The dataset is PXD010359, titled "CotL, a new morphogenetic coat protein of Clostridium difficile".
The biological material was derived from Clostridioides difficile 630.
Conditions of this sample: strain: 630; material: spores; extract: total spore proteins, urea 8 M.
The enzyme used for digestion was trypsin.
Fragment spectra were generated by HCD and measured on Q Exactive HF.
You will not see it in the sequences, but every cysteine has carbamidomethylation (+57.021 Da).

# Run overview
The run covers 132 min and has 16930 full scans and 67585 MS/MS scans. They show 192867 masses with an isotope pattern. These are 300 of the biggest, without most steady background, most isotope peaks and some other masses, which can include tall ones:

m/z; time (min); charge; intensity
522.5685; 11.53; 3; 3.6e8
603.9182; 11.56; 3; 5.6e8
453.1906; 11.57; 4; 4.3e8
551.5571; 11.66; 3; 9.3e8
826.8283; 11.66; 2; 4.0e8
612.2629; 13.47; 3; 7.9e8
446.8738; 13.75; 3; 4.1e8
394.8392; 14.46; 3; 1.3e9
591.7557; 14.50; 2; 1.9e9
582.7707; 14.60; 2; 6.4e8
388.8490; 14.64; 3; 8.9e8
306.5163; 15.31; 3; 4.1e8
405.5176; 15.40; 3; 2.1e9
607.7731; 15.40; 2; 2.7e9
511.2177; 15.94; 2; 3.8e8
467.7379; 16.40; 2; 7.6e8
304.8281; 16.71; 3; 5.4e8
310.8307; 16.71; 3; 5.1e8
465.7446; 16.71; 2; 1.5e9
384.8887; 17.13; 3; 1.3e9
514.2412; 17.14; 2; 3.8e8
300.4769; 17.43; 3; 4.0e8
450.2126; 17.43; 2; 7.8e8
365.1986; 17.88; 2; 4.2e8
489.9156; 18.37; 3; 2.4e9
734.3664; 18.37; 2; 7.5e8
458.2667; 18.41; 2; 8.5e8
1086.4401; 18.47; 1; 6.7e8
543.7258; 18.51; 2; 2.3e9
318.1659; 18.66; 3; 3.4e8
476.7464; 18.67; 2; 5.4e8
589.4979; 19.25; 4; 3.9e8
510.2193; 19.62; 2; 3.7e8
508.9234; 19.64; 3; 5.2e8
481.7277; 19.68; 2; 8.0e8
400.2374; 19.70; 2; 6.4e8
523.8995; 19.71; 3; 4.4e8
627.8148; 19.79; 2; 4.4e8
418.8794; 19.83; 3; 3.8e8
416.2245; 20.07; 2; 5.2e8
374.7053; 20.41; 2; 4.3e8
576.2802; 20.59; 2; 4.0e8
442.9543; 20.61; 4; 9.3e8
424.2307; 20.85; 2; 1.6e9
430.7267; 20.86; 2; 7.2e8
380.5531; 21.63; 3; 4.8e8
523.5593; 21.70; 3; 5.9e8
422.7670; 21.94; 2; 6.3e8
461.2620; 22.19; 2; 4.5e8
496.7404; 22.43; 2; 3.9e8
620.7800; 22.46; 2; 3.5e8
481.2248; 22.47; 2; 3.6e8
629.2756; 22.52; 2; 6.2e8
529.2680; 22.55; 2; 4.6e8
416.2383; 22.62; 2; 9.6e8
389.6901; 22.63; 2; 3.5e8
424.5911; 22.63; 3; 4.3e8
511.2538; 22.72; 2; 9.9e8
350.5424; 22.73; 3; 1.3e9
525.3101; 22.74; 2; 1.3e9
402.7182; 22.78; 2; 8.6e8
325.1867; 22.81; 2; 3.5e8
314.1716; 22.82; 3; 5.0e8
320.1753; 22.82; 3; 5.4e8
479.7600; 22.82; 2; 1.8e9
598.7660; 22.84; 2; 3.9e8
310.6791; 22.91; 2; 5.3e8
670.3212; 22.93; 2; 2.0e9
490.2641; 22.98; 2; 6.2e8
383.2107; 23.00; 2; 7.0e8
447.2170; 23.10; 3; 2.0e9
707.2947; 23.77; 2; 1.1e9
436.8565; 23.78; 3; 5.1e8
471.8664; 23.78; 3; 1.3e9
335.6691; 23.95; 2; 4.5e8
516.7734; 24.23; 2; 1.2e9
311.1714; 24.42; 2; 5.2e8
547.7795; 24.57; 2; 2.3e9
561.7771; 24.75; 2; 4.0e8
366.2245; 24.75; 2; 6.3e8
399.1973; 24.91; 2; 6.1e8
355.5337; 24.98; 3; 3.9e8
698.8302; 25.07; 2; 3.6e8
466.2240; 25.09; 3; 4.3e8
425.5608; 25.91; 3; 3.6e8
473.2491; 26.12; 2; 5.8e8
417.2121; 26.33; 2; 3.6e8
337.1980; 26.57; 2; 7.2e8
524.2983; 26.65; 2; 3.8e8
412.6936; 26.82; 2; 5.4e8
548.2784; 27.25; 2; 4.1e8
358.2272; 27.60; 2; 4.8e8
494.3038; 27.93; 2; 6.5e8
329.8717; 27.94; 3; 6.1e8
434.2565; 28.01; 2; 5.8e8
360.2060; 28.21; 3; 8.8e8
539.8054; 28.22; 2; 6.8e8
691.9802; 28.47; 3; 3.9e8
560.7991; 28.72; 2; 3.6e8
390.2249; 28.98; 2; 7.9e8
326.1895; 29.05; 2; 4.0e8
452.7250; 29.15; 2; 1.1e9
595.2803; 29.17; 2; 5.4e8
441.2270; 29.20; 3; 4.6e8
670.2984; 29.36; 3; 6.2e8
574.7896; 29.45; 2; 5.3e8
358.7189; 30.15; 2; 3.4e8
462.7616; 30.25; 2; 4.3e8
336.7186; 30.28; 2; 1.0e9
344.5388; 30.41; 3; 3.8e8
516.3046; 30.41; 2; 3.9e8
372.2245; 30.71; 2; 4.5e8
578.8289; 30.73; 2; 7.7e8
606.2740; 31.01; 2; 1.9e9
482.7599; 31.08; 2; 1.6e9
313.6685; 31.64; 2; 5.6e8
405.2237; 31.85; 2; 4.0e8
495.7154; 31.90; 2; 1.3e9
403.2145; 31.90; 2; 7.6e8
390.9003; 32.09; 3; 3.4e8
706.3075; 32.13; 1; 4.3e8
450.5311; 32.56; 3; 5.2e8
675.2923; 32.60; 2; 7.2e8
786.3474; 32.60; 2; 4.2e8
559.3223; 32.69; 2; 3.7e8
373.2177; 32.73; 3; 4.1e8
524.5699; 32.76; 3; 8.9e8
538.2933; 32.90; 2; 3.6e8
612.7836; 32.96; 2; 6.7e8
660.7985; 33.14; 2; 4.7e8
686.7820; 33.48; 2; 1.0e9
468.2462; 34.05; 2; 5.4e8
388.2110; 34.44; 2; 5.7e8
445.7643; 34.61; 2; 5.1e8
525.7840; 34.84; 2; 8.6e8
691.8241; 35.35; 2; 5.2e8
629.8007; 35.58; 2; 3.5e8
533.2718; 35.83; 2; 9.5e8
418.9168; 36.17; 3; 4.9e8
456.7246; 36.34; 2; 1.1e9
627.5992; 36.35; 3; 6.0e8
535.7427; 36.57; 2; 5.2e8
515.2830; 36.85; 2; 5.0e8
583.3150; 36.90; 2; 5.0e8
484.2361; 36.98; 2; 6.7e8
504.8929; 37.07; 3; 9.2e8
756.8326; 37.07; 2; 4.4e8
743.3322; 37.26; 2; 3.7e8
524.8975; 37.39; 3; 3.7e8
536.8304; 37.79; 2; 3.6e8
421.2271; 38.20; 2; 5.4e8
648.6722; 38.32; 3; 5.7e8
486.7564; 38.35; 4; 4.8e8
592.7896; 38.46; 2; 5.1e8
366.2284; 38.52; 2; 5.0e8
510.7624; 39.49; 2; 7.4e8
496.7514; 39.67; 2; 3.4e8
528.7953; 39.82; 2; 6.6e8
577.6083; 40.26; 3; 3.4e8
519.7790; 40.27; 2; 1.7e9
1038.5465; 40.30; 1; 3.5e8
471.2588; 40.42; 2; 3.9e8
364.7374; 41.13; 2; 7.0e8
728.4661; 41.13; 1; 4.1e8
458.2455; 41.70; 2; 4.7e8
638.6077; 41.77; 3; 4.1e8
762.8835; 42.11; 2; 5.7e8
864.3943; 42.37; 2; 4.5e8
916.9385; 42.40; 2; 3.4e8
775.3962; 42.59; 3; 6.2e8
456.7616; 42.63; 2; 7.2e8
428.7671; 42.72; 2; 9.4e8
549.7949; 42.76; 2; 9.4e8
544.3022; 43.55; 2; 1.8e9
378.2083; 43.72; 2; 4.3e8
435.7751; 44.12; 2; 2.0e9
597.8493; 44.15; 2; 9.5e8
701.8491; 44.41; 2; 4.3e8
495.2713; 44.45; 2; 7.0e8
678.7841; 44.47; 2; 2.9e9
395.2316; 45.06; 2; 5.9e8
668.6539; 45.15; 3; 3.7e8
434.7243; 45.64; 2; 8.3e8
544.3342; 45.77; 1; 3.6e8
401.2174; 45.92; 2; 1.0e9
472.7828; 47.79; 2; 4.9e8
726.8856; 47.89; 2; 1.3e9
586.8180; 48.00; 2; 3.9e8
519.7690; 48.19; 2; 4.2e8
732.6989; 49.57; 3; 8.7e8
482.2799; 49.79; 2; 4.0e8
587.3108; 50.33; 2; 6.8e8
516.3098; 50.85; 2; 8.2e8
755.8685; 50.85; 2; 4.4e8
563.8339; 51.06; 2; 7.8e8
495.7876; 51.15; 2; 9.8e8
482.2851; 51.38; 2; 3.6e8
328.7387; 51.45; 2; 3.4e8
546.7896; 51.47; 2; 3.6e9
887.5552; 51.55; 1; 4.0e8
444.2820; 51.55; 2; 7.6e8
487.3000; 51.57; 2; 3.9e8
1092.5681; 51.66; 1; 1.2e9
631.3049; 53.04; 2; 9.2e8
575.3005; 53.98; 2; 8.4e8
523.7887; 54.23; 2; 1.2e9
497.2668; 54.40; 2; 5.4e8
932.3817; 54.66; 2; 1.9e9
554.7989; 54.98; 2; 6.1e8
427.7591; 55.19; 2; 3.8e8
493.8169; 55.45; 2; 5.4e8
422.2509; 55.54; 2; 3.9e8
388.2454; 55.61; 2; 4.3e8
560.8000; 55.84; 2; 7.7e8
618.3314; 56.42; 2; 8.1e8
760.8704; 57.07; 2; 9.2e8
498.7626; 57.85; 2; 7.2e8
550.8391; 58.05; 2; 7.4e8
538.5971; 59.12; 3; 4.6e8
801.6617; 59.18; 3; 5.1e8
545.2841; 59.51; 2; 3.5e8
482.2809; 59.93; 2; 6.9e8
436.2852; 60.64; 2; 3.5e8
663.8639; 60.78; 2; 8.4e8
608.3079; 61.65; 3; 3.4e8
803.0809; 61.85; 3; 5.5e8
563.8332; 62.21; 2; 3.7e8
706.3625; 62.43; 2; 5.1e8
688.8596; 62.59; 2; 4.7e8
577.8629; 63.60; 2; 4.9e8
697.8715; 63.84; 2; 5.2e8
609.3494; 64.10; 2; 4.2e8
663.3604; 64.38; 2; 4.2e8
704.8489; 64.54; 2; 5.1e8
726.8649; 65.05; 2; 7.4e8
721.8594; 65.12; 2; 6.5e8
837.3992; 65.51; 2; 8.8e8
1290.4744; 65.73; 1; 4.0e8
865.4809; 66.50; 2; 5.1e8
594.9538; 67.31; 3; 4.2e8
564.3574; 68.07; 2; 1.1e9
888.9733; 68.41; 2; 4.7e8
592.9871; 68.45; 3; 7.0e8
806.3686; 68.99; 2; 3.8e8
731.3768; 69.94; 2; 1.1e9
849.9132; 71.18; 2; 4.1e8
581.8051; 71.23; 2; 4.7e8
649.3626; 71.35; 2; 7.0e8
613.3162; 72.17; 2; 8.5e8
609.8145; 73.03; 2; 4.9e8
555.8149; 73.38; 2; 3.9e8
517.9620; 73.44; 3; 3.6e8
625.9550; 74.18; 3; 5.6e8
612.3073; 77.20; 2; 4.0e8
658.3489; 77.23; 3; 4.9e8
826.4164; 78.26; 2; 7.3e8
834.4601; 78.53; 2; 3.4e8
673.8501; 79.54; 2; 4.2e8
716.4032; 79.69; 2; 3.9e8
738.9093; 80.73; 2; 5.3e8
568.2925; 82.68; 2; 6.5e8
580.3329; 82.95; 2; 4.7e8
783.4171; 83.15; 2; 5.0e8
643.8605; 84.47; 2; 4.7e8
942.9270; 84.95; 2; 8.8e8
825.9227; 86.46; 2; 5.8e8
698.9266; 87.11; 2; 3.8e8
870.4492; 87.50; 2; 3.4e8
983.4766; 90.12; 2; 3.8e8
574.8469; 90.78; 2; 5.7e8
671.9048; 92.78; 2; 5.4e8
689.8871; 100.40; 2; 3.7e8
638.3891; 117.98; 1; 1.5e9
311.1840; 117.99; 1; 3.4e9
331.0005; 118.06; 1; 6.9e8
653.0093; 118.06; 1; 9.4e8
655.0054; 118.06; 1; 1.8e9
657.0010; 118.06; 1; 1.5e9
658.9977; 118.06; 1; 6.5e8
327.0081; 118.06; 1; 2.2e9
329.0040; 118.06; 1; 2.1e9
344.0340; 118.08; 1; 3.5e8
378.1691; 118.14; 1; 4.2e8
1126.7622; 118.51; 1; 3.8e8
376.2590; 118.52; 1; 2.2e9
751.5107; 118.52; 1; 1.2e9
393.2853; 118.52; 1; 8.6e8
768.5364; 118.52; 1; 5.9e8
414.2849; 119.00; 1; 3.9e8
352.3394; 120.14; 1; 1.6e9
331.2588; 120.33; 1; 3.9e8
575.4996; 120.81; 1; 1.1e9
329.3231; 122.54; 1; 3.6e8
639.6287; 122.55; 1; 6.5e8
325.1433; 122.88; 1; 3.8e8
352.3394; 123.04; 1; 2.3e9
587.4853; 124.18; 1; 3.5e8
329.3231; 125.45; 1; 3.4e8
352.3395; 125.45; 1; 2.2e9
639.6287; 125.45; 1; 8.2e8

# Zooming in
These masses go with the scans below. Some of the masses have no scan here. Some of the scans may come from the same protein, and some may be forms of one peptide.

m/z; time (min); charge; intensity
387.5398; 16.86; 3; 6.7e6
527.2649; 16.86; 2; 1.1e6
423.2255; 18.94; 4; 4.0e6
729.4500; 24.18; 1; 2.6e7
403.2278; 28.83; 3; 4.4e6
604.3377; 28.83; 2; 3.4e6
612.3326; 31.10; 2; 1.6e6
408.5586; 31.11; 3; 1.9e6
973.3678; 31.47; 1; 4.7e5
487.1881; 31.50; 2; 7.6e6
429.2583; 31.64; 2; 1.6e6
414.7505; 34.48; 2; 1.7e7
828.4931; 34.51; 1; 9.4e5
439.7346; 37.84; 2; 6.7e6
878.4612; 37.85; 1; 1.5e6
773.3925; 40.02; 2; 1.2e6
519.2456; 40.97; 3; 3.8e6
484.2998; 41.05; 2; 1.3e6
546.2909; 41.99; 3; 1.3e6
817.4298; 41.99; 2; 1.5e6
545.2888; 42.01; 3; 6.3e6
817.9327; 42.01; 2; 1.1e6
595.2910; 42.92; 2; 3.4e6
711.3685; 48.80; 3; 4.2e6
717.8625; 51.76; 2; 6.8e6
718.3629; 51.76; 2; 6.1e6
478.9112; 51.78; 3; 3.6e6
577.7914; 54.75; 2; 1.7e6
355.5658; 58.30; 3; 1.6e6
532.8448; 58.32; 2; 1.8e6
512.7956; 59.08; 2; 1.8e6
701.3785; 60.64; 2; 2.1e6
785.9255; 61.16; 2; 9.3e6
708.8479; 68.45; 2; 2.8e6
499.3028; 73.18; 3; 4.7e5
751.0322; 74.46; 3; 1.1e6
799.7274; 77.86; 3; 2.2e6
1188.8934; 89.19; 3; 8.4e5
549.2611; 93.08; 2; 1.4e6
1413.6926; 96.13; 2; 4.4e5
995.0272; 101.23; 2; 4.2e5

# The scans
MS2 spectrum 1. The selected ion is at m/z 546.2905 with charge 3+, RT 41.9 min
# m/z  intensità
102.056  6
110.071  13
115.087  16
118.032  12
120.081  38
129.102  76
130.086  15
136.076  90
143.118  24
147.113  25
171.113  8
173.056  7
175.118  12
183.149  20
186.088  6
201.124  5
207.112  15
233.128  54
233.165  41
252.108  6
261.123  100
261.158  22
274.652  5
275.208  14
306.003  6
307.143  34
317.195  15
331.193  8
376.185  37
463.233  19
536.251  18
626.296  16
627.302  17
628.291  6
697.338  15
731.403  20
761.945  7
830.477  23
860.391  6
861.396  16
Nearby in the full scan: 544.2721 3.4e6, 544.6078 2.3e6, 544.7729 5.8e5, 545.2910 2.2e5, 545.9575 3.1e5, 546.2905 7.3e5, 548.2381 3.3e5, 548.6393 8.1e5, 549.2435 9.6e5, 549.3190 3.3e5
Top hit: AKHNLPIYAYGVCK as its M+3 isotope
How sure: near certain, 99%
Competing matches: nothing close
Annotated peaks:
  110.071 imm H
  129.102 y1-H2O
  130.086 y1-NH3
  136.076 imm Y
  147.113 y1
  307.143 y2
  331.193 b6^2
  463.233 y4
  626.296 y5
  627.302 y5+i
  697.338 y6
  860.391 y7
  861.396 y7+i

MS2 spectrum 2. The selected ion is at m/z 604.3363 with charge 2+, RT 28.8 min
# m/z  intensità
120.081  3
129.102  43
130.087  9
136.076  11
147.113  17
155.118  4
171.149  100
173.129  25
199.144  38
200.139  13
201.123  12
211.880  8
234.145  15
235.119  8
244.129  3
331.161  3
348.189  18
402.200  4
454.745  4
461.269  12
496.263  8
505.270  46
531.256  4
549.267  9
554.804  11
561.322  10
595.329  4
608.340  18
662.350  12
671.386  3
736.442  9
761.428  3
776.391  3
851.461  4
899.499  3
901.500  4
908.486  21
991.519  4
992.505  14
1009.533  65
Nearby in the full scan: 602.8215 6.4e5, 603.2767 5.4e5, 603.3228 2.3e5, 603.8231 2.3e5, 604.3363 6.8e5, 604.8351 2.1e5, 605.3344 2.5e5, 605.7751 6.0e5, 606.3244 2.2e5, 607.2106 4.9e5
Top hit: VVTGDKFINSK
How sure: near certain, 99%
Competing matches: nothing close
Annotated peaks:
  120.081 imm F
  129.102 y1-H2O
  130.087 y1-NH3
  147.113 y1
  171.149 a2
  173.129 internal VT-CO
  199.144 b2
  201.123 internal VT
  234.145 y2
  244.129 internal DK
  331.161 y3-NH3
  348.189 y3
  402.200 internal TGDK
  454.745 y8^2
  461.269 y4
  496.263 y9-H2O^2
  505.270 y9^2
  554.804 y10^2
  595.329 precursor-H2O^2
  608.340 y5
  736.442 y6
  851.461 y7
  908.486 y8
  991.519 y9-H2O
  992.505 y9-NH3
  1009.533 y9

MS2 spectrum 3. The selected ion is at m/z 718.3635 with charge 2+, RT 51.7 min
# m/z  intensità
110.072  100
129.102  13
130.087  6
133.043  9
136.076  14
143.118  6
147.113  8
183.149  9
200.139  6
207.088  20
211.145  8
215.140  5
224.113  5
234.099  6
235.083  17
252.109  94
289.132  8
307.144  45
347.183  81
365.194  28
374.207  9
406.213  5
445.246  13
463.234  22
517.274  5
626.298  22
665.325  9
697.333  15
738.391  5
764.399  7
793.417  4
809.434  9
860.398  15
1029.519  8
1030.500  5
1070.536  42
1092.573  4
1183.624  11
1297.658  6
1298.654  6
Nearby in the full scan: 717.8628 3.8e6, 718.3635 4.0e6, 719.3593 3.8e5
Top hit: HNLPIYAYGVCK as its M+1 isotope
How sure: near certain, 99%
Competing matches: nothing close
Annotated peaks:
  110.072 imm H
  129.102 y1-H2O
  130.087 y1-NH3
  133.043 imm C(cam)
  136.076 imm Y
  147.113 y1
  183.149 internal LP-CO
  211.145 internal LP
  224.113 a2
  234.099 b2-H2O
  235.083 b2-NH3
  252.109 b2
  289.132 y2-H2O
  307.144 y2
  347.183 b3-H2O
  365.194 b3
  374.207 internal PIY
  406.213 y3
  445.246 internal PIYA
  463.234 y4
  626.298 y5
  665.325 internal PIYAYG
  697.333 y6
  738.391 b6
  809.434 b7
  860.398 y7
  1029.519 b9
  1070.536 y9
  1183.624 y10
  1297.658 y11
  1298.654 y11+i

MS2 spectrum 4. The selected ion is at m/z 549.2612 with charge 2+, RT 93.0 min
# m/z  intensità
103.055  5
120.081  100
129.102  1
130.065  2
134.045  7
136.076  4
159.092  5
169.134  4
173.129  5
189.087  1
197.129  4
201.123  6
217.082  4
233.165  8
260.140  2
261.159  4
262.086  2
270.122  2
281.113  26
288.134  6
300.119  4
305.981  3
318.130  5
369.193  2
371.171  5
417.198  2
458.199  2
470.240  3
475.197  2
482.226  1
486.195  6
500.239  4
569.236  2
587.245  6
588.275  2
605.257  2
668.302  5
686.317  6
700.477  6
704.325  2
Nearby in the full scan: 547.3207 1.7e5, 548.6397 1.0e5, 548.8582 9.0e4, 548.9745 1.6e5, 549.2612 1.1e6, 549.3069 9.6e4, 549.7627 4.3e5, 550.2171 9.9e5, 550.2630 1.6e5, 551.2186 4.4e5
Top hit: TDTWTVIFD
How sure: near certain, 99%
Competing matches: nothing close
Annotated peaks:
  120.081 imm F
  134.045 y1
  159.092 imm W
  173.129 internal TV-CO
  189.087 a2
  201.123 internal TV
  217.082 b2
  233.165 internal IF-CO
  260.140 internal TW-CO
  261.159 internal IF
  270.122 internal TW-H2O
  281.113 y2
  288.134 internal TW
  300.119 b3-H2O
  318.130 b3
  486.195 b4-H2O
  587.245 b5-H2O
  605.257 b5
  686.317 b6-H2O
  704.325 b6

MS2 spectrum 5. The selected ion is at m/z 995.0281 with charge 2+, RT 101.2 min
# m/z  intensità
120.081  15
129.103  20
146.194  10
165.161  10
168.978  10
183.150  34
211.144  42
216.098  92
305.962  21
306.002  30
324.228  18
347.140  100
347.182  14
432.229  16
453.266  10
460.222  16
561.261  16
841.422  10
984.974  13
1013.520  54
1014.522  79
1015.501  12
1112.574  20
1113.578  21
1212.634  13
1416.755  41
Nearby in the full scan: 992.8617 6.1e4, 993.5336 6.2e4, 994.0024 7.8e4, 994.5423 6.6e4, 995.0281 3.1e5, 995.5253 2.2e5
Top hit: TNMLIGFVVPIIEDN(deam)GQK
How sure: likely, 70%
Competing matches: TNMLIGFVVPIIEDNGQK as its M+1 isotope, long shot, 15%; TNMLIGFVVPIIEDNGQ(deam)K, long shot, 5%
A deamidated peptide is hard to tell from a heavier isotope of the unmodified one.
Annotated peaks (best match):
  120.081 imm F
  129.103 y1-H2O
  183.150 internal PI-CO
  211.144 internal PI
  216.098 b2
  324.228 internal PII
  347.140 b3
  432.229 a4
  460.222 b4
  1014.522 y9
  1113.578 y10
  1212.634 y11
  1416.755 y13

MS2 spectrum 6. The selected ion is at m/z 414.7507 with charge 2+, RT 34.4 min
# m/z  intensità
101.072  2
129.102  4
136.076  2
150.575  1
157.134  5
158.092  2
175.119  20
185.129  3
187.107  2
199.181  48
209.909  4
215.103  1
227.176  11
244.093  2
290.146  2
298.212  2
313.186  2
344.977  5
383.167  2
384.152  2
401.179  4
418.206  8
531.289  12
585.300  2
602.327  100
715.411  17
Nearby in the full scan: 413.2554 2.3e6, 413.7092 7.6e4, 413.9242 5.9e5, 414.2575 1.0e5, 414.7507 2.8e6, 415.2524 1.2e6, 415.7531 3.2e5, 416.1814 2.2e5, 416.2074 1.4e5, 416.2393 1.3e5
Top hit: IIAIQDR
How sure: near certain, 99%
Competing matches: nothing close
Annotated peaks:
  101.072 imm Q
  157.134 internal IA-CO
  158.092 y1-NH3
  175.119 y1
  185.129 internal IA
  199.181 a2
  227.176 b2
  244.093 internal QD
  290.146 y2
  298.212 b3
  313.186 internal AIQ
  401.179 y3-NH3
  418.206 y3
  531.289 y4
  585.300 y5-NH3
  602.327 y5
  715.411 y6

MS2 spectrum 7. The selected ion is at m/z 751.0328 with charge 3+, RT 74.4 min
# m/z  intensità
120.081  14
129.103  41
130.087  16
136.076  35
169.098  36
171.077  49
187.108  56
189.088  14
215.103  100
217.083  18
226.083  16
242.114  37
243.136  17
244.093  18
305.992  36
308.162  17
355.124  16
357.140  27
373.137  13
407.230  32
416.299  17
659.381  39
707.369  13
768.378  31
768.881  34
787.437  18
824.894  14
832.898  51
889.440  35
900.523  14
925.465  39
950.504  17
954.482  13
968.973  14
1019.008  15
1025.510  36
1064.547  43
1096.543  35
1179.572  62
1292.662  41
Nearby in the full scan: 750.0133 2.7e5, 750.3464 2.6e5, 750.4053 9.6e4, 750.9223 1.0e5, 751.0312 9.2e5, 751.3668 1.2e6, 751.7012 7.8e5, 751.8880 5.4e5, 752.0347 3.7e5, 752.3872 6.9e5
Top hit: VDTSAIENEIDNYQNELRK
How sure: near certain, 99%
Competing matches: nothing close
Annotated peaks:
  129.103 y1-H2O
  130.087 y1-NH3
  136.076 imm Y
  171.077 internal TS-H2O
  187.108 a2
  189.088 internal TS
  215.103 b2
  217.083 internal DT
  226.083 internal EN-H2O
  243.136 internal IE
  244.093 internal EN
  355.124 internal ENE-H2O
  373.137 internal ENE
  416.299 y3
  659.381 y5
  768.378 y12^2
  768.881 y12^2+i
  787.437 y6
  832.898 y13^2
  889.440 y14^2
  950.504 y7
  1019.008 y17^2
  1064.547 y8
  1179.572 y9
  1292.662 y10

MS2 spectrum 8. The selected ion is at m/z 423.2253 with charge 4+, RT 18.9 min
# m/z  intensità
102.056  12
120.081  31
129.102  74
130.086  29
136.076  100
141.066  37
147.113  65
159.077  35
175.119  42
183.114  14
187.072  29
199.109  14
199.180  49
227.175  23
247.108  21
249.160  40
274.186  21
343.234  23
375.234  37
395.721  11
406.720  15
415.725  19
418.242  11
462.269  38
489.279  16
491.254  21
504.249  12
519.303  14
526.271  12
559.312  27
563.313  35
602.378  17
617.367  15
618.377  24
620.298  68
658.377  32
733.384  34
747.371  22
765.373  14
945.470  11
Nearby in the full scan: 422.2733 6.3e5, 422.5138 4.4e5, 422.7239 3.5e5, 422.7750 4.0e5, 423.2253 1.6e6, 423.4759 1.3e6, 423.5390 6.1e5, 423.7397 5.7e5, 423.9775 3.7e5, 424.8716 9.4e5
Top hit: not identified

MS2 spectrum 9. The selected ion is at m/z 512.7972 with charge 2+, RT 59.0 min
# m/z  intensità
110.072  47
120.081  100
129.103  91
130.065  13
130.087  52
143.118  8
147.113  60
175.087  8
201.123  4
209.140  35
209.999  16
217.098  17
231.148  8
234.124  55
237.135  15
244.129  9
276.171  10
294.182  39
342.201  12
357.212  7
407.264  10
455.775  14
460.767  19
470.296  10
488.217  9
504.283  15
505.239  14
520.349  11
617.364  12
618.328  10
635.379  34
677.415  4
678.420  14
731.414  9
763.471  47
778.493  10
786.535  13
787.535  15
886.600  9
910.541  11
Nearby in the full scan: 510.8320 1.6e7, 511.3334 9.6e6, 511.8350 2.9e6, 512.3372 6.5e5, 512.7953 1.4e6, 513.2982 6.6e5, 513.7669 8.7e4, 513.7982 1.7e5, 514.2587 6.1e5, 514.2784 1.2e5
Top hit: NFKDILFK
How sure: near certain, 99%
Competing matches: nothing close
Annotated peaks:
  120.081 imm F
  129.103 y1-H2O
  130.087 y1-NH3
  147.113 y1
  234.124 a2
  244.129 internal KD
  276.171 y2-H2O
  294.182 y2
  342.201 internal DIL
  357.212 internal KDI
  407.264 y3
  455.775 y7^2
  470.296 internal KDIL
  488.217 b4-NH3
  504.283 precursor-NH3^2
  505.239 b4
  520.349 y4
  617.364 y5-H2O
  618.328 b5
  635.379 y5
  731.414 b6
  763.471 y6
  910.541 y7

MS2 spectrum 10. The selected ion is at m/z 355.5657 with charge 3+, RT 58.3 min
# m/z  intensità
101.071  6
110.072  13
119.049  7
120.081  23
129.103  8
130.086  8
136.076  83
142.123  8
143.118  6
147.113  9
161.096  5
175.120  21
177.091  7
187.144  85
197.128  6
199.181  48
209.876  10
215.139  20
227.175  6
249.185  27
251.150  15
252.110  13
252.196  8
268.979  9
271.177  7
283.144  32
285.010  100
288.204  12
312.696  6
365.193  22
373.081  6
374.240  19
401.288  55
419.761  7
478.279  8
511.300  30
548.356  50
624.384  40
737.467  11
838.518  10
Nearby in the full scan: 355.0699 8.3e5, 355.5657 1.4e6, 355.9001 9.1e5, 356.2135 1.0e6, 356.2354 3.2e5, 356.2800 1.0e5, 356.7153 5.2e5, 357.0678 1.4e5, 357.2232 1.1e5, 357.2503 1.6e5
Top hit: LITLLHNLK
How sure: near certain, 99%
Competing matches: nothing close
Annotated peaks:
  110.072 imm H
  129.103 y1-H2O
  130.086 y1-NH3
  147.113 y1
  199.181 a2
  227.175 b2
  312.696 y5^2
  365.193 internal LHN
  374.240 y3
  419.761 y7^2
  478.279 internal LLHN
  511.300 y4
  624.384 y5
  737.467 y6
  838.518 y7

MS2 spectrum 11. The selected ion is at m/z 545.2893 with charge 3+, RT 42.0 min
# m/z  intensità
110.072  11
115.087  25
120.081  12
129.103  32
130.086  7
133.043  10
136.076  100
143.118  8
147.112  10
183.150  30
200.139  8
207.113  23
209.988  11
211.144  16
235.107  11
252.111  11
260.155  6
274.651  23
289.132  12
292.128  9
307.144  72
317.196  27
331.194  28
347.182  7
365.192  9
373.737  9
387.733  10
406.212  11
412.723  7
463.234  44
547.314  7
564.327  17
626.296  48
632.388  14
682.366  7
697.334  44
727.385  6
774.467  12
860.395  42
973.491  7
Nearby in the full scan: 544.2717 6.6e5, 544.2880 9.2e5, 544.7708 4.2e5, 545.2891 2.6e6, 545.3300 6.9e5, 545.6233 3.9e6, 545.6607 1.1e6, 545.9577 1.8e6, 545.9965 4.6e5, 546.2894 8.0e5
Top hit: AKHNLPIYAYGVCK
How sure: near certain, 99%
Competing matches: nothing close
Annotated peaks:
  110.072 imm H
  129.103 y1-H2O
  130.086 y1-NH3
  133.043 imm C(cam)
  136.076 imm Y
  147.112 y1
  183.150 internal LP-CO
  200.139 b2
  207.113 internal YA-CO
  211.144 internal LP
  235.107 internal YA
  252.111 internal HN
  289.132 y2-H2O
  292.128 internal AYG
  307.144 y2
  331.194 b6^2
  365.192 internal HNL
  387.733 b7^2
  406.212 y3
  463.234 y4
  564.327 b5
  626.296 y5
  697.334 y6
  774.467 b7
  860.395 y7
  973.491 y8

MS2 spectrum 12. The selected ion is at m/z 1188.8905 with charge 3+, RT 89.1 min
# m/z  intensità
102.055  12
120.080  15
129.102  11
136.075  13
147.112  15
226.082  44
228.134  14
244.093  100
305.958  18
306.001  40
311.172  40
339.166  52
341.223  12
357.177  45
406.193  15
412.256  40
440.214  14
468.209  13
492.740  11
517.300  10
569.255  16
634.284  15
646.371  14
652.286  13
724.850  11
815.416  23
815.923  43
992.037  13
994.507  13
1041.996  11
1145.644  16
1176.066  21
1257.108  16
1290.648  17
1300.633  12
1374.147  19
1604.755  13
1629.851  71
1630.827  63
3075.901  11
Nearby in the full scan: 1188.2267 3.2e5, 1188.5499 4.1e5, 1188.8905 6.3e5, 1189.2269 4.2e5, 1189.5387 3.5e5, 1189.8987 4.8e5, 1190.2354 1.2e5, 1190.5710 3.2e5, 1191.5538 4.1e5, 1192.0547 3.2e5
Top hit: ENIETTEFSYFSEN(deam)ELPELATEKNTEEQIK as its M+1 isotope
How sure: very likely, 85%
Competing matches: nothing close
Annotated peaks:
  102.055 a1
  120.080 imm F
  129.102 y1-H2O
  136.075 imm Y
  147.112 y1
  226.082 b2-H2O
  228.134 internal NI
  244.093 b2
  339.166 b3-H2O
  357.177 b3
  468.209 b4-H2O
  517.300 y4
  569.255 b5-H2O
  815.416 y14^2
  815.923 y14^2+i
  1257.108 y21^2
  1290.648 y11
  1300.633 y22^2
  1374.147 y23^2
  1629.851 y14

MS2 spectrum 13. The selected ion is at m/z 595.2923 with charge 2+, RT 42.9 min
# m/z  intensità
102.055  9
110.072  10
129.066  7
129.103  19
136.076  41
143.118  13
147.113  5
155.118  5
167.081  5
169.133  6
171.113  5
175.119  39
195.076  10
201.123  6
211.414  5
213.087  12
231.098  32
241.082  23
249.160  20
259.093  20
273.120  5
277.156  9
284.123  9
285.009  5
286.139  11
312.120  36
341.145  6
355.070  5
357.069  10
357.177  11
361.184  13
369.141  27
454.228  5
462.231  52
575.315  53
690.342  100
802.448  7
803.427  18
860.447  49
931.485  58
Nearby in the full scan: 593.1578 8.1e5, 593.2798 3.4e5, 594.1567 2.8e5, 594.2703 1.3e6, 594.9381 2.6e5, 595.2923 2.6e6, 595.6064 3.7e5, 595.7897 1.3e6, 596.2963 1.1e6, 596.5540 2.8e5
Top hit: EEAGLDITADR
How sure: very likely, 90%
Competing matches: nothing close
Annotated peaks:
  102.055 a1
  129.066 internal AG
  143.118 internal GL-CO
  171.113 internal GL
  175.119 y1
  231.098 a2
  241.082 b2-H2O
  259.093 b2
  273.120 y2-NH3
  286.139 internal GLD
  312.120 b3-H2O
  357.177 internal AGLD
  361.184 y3
  369.141 b4-H2O
  462.231 y4
  575.315 y5
  690.342 y6
  803.427 y7
  860.447 y8
  931.485 y9

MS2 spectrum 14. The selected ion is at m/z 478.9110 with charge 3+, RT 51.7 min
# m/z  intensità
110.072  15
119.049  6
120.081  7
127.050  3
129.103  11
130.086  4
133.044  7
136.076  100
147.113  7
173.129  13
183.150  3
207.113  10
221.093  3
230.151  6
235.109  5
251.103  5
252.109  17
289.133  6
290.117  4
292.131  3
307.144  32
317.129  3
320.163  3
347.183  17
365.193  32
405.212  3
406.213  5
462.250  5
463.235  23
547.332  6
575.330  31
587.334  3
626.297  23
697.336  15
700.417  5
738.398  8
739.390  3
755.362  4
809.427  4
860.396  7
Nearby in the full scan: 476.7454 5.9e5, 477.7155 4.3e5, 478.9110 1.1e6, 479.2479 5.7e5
Compared with scan 11, the neutral mass is about 199.13 Da lighter. The peaks in common include that scan's y1, y2, y3, y4, y5, y6 and y7. Shifted by that mass: scan 11's b5 to 365.193 (b3 here), b7 to 575.330 (b5 here).
Top hit: HNLPIYAYGVCK
How sure: near certain, 99%
Competing matches: nothing close
Annotated peaks:
  110.072 imm H
  129.103 y1-H2O
  130.086 y1-NH3
  133.044 imm C(cam)
  136.076 imm Y
  147.113 y1
  207.113 internal YA-CO
  221.093 internal YG
  235.109 internal YA
  252.109 b2
  289.133 y2-H2O
  290.117 y2-NH3
  292.131 internal AYG
  307.144 y2
  317.129 internal GVC
  320.163 internal YGV
  347.183 b3-H2O
  365.193 b3
  406.213 y3
  462.250 b4
  463.235 y4
  547.332 a5
  575.330 b5
  626.297 y5
  697.336 y6
  738.398 b6
  809.427 b7
  860.396 y7

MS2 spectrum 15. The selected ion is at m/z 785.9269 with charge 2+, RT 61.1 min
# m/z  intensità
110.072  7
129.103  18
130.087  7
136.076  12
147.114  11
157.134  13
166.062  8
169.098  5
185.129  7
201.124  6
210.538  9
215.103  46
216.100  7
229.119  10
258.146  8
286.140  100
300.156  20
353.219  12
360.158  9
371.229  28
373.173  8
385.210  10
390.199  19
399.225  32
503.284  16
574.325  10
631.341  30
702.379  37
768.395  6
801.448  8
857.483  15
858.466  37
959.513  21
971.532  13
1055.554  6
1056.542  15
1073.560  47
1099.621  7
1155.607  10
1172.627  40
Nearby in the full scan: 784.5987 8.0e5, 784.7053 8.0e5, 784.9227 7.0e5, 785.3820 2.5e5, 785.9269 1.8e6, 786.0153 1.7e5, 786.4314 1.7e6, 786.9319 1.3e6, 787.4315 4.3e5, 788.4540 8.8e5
Top hit: VDAIVNTGVAGALNEK
How sure: near certain, 99%
Competing matches: nothing close
Annotated peaks:
  129.103 y1-H2O
  130.087 y1-NH3
  147.114 y1
  157.134 internal AI-CO
  185.129 internal AI
  215.103 b2
  216.100 internal NT
  258.146 a3
  286.140 b3
  300.156 internal DAI
  371.229 a4
  373.173 y3-NH3
  390.199 y3
  399.225 b4
  503.284 y4
  574.325 y5
  631.341 y6
  702.379 y7
  801.448 y8
  858.466 y9
  959.513 y10
  1055.554 y11-H2O
  1056.542 y11-NH3
  1073.560 y11
  1155.607 y12-NH3
  1172.627 y12

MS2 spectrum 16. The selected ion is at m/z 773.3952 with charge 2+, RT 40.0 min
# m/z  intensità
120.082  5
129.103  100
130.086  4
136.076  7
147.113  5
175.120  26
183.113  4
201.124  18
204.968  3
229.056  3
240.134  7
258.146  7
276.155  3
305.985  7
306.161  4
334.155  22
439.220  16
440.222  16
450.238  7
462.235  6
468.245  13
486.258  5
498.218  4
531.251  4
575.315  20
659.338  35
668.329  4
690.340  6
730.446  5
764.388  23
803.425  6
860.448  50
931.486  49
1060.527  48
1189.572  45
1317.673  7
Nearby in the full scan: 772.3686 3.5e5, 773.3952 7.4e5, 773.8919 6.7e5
Relative to scan 13, the neutral mass is about 356.21 Da heavier. Recurring here: scan 13's y1, y4, y5, y6, y7, y8 and y9.
Top hit: EVKEEAGLDITADR
How sure: very likely, 90%
Competing matches: nothing close
Annotated peaks:
  175.120 y1
  201.124 a2
  240.134 internal KE-H2O
  258.146 internal KE
  462.235 y4
  468.245 b4-H2O
  486.258 b4
  575.315 y5
  659.338 y12^2
  668.329 b6-H2O
  690.340 y6
  764.388 precursor-H2O^2
  803.425 y7
  860.448 y8
  931.486 y9
  1060.527 y10
  1189.572 y11
  1317.673 y12

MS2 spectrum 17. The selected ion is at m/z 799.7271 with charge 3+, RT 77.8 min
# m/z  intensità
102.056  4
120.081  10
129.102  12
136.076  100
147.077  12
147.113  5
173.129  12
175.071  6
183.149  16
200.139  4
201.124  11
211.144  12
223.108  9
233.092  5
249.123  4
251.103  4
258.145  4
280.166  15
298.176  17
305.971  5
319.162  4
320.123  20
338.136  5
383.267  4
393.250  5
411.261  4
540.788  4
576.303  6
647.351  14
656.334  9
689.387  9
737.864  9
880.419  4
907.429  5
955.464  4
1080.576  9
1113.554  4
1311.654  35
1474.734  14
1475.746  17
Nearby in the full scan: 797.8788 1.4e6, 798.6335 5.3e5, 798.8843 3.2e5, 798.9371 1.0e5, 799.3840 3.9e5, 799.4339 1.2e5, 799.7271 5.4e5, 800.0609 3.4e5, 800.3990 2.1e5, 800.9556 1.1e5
Top hit: SSYSSPISIYPTNFYIEKGDK as its M+1 isotope
How sure: very likely, 90%
Competing matches: nothing close
Annotated peaks:
  102.056 imm E
  120.081 imm F
  129.102 y1-H2O
  136.076 imm Y
  147.077 a2
  147.113 y1
  173.129 internal IS-CO
  175.071 b2
  183.149 internal PI-CO
  201.124 internal IS
  211.144 internal PI
  223.108 internal SY-CO
  233.092 internal SY-H2O
  251.103 internal SY
  258.145 internal EK
  280.166 internal SPI-H2O
  298.176 internal SPI
  319.162 y3
  320.123 b3-H2O
  338.136 b3
  411.261 internal PISI
  576.303 y5
  656.334 y11^2
  689.387 y6
  737.864 y12^2
  1113.554 y9
  1311.654 y11
  1474.734 y12
  1475.746 y12+i

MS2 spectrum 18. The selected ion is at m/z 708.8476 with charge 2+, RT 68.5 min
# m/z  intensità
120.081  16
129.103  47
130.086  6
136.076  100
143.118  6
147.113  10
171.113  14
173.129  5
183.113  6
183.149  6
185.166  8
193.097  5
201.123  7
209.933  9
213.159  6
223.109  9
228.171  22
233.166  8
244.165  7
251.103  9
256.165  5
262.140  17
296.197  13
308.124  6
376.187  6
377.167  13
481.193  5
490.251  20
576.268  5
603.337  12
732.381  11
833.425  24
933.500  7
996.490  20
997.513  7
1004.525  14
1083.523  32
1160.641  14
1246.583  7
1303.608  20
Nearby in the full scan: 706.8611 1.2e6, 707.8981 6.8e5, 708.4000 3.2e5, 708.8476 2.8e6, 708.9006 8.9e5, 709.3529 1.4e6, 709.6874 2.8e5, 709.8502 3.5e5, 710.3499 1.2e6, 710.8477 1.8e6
Top hit: IGYSYTEILDDK
How sure: near certain, 99%
Competing matches: nothing close
Annotated peaks:
  129.103 y1-H2O
  130.086 y1-NH3
  136.076 imm Y
  143.118 a2
  147.113 y1
  171.113 b2
  223.109 internal YS-CO
  251.103 internal YS
  262.140 y2
  308.124 internal GYS
  377.167 y3
  481.193 internal SYTE
  490.251 y4
  603.337 y5
  732.381 y6
  833.425 y7
  996.490 y8
  1083.523 y9
  1246.583 y10
  1303.608 y11

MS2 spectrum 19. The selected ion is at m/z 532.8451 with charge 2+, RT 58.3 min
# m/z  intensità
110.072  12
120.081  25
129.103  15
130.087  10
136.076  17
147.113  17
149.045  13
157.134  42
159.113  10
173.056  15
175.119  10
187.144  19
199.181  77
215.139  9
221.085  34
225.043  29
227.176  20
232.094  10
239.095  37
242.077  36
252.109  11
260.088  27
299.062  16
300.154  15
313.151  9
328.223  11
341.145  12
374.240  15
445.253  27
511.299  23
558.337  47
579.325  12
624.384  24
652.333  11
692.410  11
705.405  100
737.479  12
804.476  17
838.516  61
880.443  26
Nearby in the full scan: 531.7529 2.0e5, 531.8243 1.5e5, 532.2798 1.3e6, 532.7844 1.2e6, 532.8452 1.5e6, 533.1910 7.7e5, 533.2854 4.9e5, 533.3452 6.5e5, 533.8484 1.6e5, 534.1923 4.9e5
The same neutral mass as scan 10, at another charge and at about the same time. Shared peaks include scan 10's b2, y1, y3, y4, y5 and y7.
Top hit: LITLLHNLK
How sure: near certain, 99%
Competing matches: nothing close
Annotated peaks:
  110.072 imm H
  129.103 y1-H2O
  130.087 y1-NH3
  147.113 y1
  199.181 a2
  227.176 b2
  328.223 b3
  374.240 y3
  511.299 y4
  624.384 y5
  838.516 y7

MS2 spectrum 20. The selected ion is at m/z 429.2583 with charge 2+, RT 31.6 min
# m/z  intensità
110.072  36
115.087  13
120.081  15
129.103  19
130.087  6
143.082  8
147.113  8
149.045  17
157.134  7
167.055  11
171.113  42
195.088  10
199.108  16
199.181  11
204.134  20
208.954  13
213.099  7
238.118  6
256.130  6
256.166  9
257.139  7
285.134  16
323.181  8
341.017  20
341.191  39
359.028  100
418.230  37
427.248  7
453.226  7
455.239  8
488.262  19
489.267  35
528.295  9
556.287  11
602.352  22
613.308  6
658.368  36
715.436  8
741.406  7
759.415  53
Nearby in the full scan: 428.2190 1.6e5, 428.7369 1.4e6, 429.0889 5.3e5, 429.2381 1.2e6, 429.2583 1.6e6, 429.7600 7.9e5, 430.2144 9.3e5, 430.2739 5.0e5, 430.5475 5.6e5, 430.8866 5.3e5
Top hit: AALLAPSSK
How sure: near certain, 99%
Competing matches: nothing close
Annotated peaks:
  115.087 a2
  129.103 y1-H2O
  130.087 y1-NH3
  143.082 b2
  147.113 y1
  256.166 b3
  418.230 y4
  489.267 y5
  602.352 y6
  715.436 y7

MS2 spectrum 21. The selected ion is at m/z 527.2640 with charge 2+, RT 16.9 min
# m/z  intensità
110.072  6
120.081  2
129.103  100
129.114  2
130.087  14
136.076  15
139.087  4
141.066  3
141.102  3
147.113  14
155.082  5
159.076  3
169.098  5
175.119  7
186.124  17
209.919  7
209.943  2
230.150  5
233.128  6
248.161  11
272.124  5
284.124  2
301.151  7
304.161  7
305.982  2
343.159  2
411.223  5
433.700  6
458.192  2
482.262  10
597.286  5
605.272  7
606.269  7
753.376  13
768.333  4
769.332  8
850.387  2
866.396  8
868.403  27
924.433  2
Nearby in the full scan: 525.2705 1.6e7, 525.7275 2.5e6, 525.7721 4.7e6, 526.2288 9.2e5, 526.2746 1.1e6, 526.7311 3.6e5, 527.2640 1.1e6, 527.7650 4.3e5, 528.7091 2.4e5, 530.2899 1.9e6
Top hit: GKDGVDAYTK
How sure: near certain, 99%
Competing matches: nothing close
Annotated peaks:
  129.103 y1-H2O
  130.087 y1-NH3
  136.076 imm Y
  147.113 y1
  169.098 b2-NH3
  186.124 b2
  230.150 y2-H2O
  248.161 y2
  272.124 internal DGV
  284.124 b3-NH3
  301.151 b3
  343.159 internal GVDA
  411.223 y3
  482.262 y4
  597.286 y5
  753.376 y7
  850.387 y8-H2O
  868.403 y8

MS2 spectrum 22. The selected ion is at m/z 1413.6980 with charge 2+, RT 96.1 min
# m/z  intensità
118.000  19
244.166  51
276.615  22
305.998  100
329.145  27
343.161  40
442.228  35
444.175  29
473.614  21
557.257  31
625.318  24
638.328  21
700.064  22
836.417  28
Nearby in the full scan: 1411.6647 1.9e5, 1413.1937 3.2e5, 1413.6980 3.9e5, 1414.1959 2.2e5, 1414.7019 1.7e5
Top hit: LDVNDIVISTDAIQYDVDTTAFGDPK as its M+1 isotope
How sure: toss-up, 60%
Competing matches: nothing close
Annotated peaks:
  244.166 y2
  329.145 internal DVN
  343.161 internal NDI
  442.228 b4
  444.175 internal DVND
  557.257 b5
  836.417 y8

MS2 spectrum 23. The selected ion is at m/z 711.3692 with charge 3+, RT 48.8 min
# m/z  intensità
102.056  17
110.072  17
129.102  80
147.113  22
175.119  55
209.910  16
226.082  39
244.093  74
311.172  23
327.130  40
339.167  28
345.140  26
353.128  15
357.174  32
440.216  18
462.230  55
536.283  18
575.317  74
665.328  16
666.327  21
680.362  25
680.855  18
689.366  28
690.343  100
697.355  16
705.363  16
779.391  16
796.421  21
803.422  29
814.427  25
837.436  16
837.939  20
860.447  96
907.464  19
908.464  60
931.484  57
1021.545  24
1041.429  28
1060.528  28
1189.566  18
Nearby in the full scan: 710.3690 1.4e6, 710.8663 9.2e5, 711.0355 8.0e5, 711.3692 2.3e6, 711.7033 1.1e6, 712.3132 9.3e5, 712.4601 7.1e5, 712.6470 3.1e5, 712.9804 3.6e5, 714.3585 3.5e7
Top hit: ENTIKEVKEEAGLDITADR as its M+1 isotope
How sure: near certain, 99%
Competing matches: nothing close
Annotated peaks:
  102.056 a1
  175.119 y1
  226.082 b2-H2O
  244.093 b2
  327.130 b3-H2O
  345.140 b3
  357.174 internal AGLD
  440.216 b4-H2O
  462.230 y4
  536.283 b9^2
  575.317 y5
  690.343 y6
  697.355 b6-H2O
  705.363 precursor-NH3^3
  796.421 b7-H2O
  803.422 y7
  814.427 b7
  837.436 y15^2
  837.939 y15^2+i
  860.447 y8
  931.484 y9
  1060.528 y10
  1189.566 y11

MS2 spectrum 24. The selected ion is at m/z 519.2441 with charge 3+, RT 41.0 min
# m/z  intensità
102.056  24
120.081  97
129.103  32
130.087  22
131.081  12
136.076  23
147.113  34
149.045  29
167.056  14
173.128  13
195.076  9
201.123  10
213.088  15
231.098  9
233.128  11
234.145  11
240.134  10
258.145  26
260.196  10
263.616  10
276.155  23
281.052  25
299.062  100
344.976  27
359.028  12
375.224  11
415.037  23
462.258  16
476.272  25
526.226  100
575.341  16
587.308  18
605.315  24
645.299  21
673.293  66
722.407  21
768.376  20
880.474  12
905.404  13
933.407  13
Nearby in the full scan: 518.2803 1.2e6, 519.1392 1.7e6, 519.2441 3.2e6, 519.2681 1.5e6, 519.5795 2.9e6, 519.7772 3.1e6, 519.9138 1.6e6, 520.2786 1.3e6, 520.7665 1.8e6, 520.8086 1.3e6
Top hit: none found

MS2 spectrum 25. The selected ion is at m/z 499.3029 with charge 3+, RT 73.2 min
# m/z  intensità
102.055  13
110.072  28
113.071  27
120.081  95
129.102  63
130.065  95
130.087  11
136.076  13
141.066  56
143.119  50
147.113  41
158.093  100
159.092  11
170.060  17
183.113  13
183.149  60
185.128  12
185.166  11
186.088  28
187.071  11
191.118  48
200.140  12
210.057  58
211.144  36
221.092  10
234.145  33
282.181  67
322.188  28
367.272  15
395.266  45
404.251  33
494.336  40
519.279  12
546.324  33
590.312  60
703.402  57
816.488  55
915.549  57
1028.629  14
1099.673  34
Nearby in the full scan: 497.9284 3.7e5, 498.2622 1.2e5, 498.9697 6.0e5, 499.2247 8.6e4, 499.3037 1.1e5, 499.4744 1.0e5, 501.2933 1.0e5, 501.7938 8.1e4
Top hit: NAPLAIVIIADKEK as its M+1 isotope
How sure: near certain, 99%
Competing matches: nothing close
Annotated peaks:
  102.055 imm E
  129.102 y1-H2O
  130.087 y1-NH3
  147.113 y1
  158.093 a2
  186.088 b2
  282.181 internal APL
  395.266 internal PLAI
  404.251 y3
  494.336 internal PLAIV
  519.279 y4
  590.312 y5
  703.402 y6
  816.488 y7
  915.549 y8
  1028.629 y9
  1099.673 y10

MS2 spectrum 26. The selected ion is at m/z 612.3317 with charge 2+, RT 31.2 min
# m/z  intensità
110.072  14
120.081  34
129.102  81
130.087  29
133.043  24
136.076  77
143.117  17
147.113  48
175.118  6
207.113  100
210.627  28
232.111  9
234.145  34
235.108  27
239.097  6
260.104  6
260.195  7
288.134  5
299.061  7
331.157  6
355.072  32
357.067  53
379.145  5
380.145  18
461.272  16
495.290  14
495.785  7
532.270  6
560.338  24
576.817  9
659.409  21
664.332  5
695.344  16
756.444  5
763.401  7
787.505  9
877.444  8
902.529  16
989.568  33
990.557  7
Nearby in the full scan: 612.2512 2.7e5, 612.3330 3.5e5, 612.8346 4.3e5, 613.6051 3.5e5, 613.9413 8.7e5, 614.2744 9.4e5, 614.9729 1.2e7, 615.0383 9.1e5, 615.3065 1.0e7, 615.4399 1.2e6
Top hit: AYSDKVVNLSK
How sure: very likely, 90%
Competing matches: nothing close
Annotated peaks:
  129.102 y1-H2O
  130.087 y1-NH3
  136.076 imm Y
  147.113 y1
  207.113 a2
  234.145 y2
  235.108 b2
  461.272 y4
  495.290 y9^2
  560.338 y5
  576.817 y10^2
  659.409 y6
  664.332 b6
  763.401 b7
  787.505 y7
  877.444 b8
  902.529 y8
  989.568 y9

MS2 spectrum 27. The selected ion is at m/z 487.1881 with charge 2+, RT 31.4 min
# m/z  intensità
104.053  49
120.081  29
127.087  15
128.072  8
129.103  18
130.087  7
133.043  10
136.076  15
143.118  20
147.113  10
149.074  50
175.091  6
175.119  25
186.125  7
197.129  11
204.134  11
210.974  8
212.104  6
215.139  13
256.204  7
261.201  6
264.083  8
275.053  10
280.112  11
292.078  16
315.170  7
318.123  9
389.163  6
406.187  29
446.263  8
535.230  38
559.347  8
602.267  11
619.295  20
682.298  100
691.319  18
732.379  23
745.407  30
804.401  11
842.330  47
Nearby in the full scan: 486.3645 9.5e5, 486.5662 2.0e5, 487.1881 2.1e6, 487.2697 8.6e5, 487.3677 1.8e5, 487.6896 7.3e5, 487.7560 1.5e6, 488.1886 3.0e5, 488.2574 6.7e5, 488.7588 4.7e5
Top hit: MCFEACR
How sure: near certain, 99%
Competing matches: nothing close
Annotated peaks:
  104.053 imm M
  120.081 imm F
  133.043 imm C(cam)
  175.119 y1
  264.083 a2
  292.078 b2
  318.123 y2-NH3
  389.163 y3-NH3
  406.187 y3
  535.230 y4
  682.298 y5
  842.330 y6

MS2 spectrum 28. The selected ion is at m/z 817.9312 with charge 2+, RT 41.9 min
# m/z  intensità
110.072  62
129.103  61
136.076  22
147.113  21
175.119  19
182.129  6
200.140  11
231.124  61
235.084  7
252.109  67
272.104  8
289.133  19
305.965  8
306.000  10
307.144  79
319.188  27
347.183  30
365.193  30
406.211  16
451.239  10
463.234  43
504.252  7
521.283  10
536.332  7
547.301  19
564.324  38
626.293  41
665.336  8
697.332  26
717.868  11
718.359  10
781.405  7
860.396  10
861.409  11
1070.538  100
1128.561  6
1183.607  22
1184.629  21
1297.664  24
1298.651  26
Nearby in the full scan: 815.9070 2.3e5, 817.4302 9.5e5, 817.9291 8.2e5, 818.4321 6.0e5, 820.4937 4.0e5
Top hit: AKHNLPIYAYGVCK as its M+1 isotope
How sure: near certain, 99%
Competing matches: nothing close
Annotated peaks:
  110.072 imm H
  129.103 y1-H2O
  136.076 imm Y
  147.113 y1
  182.129 b2-H2O
  200.140 b2
  252.109 internal HN
  289.133 y2-H2O
  307.144 y2
  319.188 b3-H2O
  365.193 internal HNL
  406.211 y3
  451.239 b4
  463.234 y4
  536.332 a5
  547.301 b5-NH3
  564.324 b5
  626.293 y5
  697.332 y6
  717.868 y12^2
  860.396 y7
  1070.538 y9
  1183.607 y10
  1297.664 y11

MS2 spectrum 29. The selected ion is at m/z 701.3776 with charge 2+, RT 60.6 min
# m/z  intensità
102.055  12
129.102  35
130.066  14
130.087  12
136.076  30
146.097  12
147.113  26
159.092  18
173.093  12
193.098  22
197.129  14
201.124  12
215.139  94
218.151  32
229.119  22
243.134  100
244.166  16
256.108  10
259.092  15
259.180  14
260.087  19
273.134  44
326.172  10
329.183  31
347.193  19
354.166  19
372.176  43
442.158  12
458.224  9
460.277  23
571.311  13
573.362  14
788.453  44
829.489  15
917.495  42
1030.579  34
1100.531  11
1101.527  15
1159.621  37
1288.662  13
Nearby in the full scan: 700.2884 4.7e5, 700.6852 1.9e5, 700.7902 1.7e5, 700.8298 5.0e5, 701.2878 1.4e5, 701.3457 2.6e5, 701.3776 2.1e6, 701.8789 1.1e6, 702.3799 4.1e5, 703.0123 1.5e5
Top hit: IEELESQLIEAK
How sure: near certain, 99%
Competing matches: nothing close
Annotated peaks:
  102.055 imm E
  129.102 y1-H2O
  130.087 y1-NH3
  147.113 y1
  201.124 y2-NH3
  215.139 a2
  218.151 y2
  243.134 b2
  259.092 internal EE
  329.183 y3-H2O
  347.193 y3
  354.166 b3-H2O
  372.176 b3
  458.224 internal LESQ
  460.277 y4
  571.311 y10-H2O^2
  573.362 y5
  788.453 y7
  917.495 y8
  1030.579 y9
  1159.621 y10
  1288.662 y11

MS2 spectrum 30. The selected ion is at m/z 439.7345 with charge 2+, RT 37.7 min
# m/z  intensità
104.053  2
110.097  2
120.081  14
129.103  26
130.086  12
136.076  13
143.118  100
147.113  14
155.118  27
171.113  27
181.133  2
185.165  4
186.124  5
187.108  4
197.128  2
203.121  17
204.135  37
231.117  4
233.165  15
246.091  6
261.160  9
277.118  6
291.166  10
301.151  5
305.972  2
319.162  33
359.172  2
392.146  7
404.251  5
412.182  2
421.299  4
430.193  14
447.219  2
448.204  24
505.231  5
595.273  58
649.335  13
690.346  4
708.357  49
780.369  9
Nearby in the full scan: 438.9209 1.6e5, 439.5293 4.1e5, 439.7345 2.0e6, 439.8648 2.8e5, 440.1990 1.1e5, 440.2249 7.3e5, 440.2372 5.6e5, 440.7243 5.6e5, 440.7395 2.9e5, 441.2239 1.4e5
Top hit: AVIFEN(deam)GK
How sure: near certain, 99%
Competing matches: nothing close
Annotated peaks:
  120.081 imm F
  129.103 y1-H2O
  130.086 y1-NH3
  143.118 a2
  147.113 y1
  171.113 b2
  186.124 y2-H2O
  187.108 y2-NH3
  204.135 y2
  233.165 internal IF-CO
  261.160 internal IF
  277.118 internal FE
  301.151 y3-H2O
  319.162 y3
  392.146 internal FEN(deam)
  430.193 y4-H2O
  448.204 y4
  505.231 internal IFEN(deam)
  595.273 y5
  690.346 y6-H2O
  708.357 y6

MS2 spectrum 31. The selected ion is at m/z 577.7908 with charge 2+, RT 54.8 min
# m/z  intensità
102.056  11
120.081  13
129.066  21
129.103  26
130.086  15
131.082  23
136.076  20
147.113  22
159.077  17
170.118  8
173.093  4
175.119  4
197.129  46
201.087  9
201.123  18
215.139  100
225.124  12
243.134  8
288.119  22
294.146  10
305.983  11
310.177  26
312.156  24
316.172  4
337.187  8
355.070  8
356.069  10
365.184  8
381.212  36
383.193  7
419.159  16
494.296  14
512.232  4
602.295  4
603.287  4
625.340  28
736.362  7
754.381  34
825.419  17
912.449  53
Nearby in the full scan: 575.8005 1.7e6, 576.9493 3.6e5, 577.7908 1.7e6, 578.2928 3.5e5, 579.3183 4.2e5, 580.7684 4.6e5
Top hit: EISAEMIAYK
How sure: near certain, 99%
Competing matches: nothing close
Annotated peaks:
  102.056 a1
  129.103 y1-H2O
  130.086 y1-NH3
  131.082 internal SA-CO
  136.076 imm Y
  147.113 y1
  159.077 internal SA
  173.093 internal AE-CO
  201.087 internal AE
  201.123 internal IS
  215.139 a2
  225.124 b2-H2O
  243.134 b2
  288.119 internal SAE
  310.177 y2
  312.156 b3-H2O
  316.172 internal MIA
  381.212 y3
  383.193 b4-H2O
  419.159 internal SAEM
  494.296 y4
  512.232 b5-H2O
  625.340 y5
  754.381 y6
  825.419 y7
  912.449 y8

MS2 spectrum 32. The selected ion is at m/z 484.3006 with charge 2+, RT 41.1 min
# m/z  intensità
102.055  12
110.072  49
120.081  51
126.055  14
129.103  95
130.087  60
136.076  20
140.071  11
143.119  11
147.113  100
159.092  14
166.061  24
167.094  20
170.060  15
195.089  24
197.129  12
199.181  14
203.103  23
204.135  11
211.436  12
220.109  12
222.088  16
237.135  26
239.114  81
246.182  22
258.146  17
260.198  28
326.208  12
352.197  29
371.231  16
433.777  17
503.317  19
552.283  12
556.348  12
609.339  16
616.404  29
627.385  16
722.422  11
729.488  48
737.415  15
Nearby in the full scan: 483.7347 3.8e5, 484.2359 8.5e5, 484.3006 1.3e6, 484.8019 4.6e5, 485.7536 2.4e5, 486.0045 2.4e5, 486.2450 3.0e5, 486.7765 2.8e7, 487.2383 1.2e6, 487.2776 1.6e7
Top hit: THLLSGIVK
How sure: near certain, 99%
Competing matches: nothing close
Annotated peaks:
  110.072 imm H
  129.103 y1-H2O
  130.087 y1-NH3
  147.113 y1
  239.114 b2
  246.182 y2
  258.146 internal LSG
  352.197 b3
  371.231 internal LLSG
  433.777 y8^2
  503.317 y5
  609.339 b6
  616.404 y6
  722.422 b7
  729.488 y7

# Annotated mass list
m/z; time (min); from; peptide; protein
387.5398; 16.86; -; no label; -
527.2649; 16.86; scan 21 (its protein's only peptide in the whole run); GKDGVDAYTK; scrK (rests on one peptide)
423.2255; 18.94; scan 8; no label; -
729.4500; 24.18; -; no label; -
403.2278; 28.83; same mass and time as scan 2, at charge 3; VVTGDKFINSK; mtnN
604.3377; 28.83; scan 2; VVTGDKFINSK; mtnN
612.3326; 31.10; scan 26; AYSDKVVNLSK; Modulator of DNA gyrase, peptidase U62 (Q183U8)
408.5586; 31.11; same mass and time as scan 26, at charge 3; AYSDKVVNLSK; Modulator of DNA gyrase, peptidase U62 (Q183U8)
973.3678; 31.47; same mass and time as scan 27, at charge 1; MCFEACR; Hydrolase, NUDIX family (Q188P1)
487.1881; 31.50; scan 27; MCFEACR; Hydrolase, NUDIX family (Q188P1)
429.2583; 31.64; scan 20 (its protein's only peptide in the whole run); AALLAPSSK; Nitroreductase (Q18A30) (rests on one peptide)
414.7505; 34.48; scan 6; IIAIQDR; Hydrolase, NUDIX family (Q188P1)
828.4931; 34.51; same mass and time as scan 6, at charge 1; IIAIQDR; Hydrolase, NUDIX family (Q188P1)
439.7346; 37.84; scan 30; AVIFEN(deam)GK; Hydrolase, NUDIX family (Q188P1)
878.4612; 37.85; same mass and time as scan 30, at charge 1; AVIFEN(deam)GK; Hydrolase, NUDIX family (Q188P1)
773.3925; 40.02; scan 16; EVKEEAGLDITADR; Hydrolase, NUDIX family (Q188P1)
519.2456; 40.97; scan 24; no label; -
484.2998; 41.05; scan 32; THLLSGIVK; Recombinase family protein (A0A9P4DAA8)
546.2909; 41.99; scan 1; AKHNLPIYAYGVCK as its M+3 isotope; Hydrolase, NUDIX family (Q188P1)
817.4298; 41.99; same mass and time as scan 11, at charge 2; AKHNLPIYAYGVCK; Hydrolase, NUDIX family (Q188P1)
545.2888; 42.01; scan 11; AKHNLPIYAYGVCK; Hydrolase, NUDIX family (Q188P1)
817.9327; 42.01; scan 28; AKHNLPIYAYGVCK as its M+1 isotope; Hydrolase, NUDIX family (Q188P1)
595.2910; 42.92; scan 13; EEAGLDITADR; Hydrolase, NUDIX family (Q188P1)
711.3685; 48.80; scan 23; ENTIKEVKEEAGLDITADR as its M+1 isotope; Hydrolase, NUDIX family (Q188P1)
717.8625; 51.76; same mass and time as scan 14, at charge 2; HNLPIYAYGVCK; Hydrolase, NUDIX family (Q188P1)
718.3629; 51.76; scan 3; HNLPIYAYGVCK as its M+1 isotope; Hydrolase, NUDIX family (Q188P1)
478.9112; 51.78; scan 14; HNLPIYAYGVCK; Hydrolase, NUDIX family (Q188P1)
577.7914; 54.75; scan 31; EISAEMIAYK; Hydrolase, NUDIX family (Q188P1)
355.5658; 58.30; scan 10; LITLLHNLK; Modulator of DNA gyrase, peptidase U62 (Q183U8)
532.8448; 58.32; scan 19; LITLLHNLK; Modulator of DNA gyrase, peptidase U62 (Q183U8)
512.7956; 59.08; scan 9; NFKDILFK; Modulator of DNA gyrase, peptidase U62 (Q183U8)
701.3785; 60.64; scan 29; IEELESQLIEAK; Recombinase family protein (A0A9P4DAA8)
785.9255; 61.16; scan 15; VDAIVNTGVAGALNEK; mtnN
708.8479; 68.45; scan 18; IGYSYTEILDDK; Modulator of DNA gyrase, peptidase U62 (Q183U8)
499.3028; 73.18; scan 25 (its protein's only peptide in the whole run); NAPLAIVIIADKEK as its M+1 isotope; Nitroreductase (Q18A30) (rests on one peptide)
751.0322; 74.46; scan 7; VDTSAIENEIDNYQNELRK; Recombinase family protein (A0A9P4DAA8)
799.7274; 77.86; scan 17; SSYSSPISIYPTNFYIEKGDK as its M+1 isotope; Modulator of DNA gyrase, peptidase U62 (Q183U8)
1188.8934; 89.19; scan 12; ENIETTEFSYFSEN(deam)ELPELATEKNTEEQIK as its M+1 isotope; Hydrolase, NUDIX family (Q188P1)
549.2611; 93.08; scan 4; TDTWTVIFD; Hydrolase, NUDIX family (Q188P1)
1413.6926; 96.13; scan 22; LDVNDIVISTDAIQYDVDTTAFGDPK as its M+1 isotope (uncertain); mtnN, if the peptide is right
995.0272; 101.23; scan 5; TNMLIGFVVPIIEDN(deam)GQK (uncertain); Modulator of DNA gyrase, peptidase U62 (Q183U8)

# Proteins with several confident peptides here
- Scans 1, 3, 4, 6, 11, 12, 13, 14, 16, 23, 27, 28, 30 and 31: 11 peptides of Hydrolase, NUDIX family (CD630_04520, Q188P1). These scans cover residues 37-46, 73-80, 106-145 and 159-204 of its 204 residues.
- Scans 2 and 15: 2 peptides of adenosylhomocysteine nucleosidase (mtnN, Q182U5). These scans cover residues 69-84 and 149-159 of its 232 residues. Scan 22 may belong here too.
- Scans 5, 9, 10, 17, 18, 19 and 26: 6 peptides of Modulator of DNA gyrase, peptidase U62 (CD630_28660, Q183U8). These scans cover residues 5-12, 62-73, 135-145, 169-186, 308-316 and 332-352 of its 449 residues.
- Scans 7, 29 and 32: 3 peptides of Recombinase family protein (KRQ00_002549, A0A9P4DAA8). These scans cover residues 307-315, 397-415 and 455-466 of its 560 residues.
- Scans 20 and 25: 2 peptides of Nitroreductase (CD630_08370, Q18A30). These scans cover residues 30-38 and 71-84 of its 173 residues.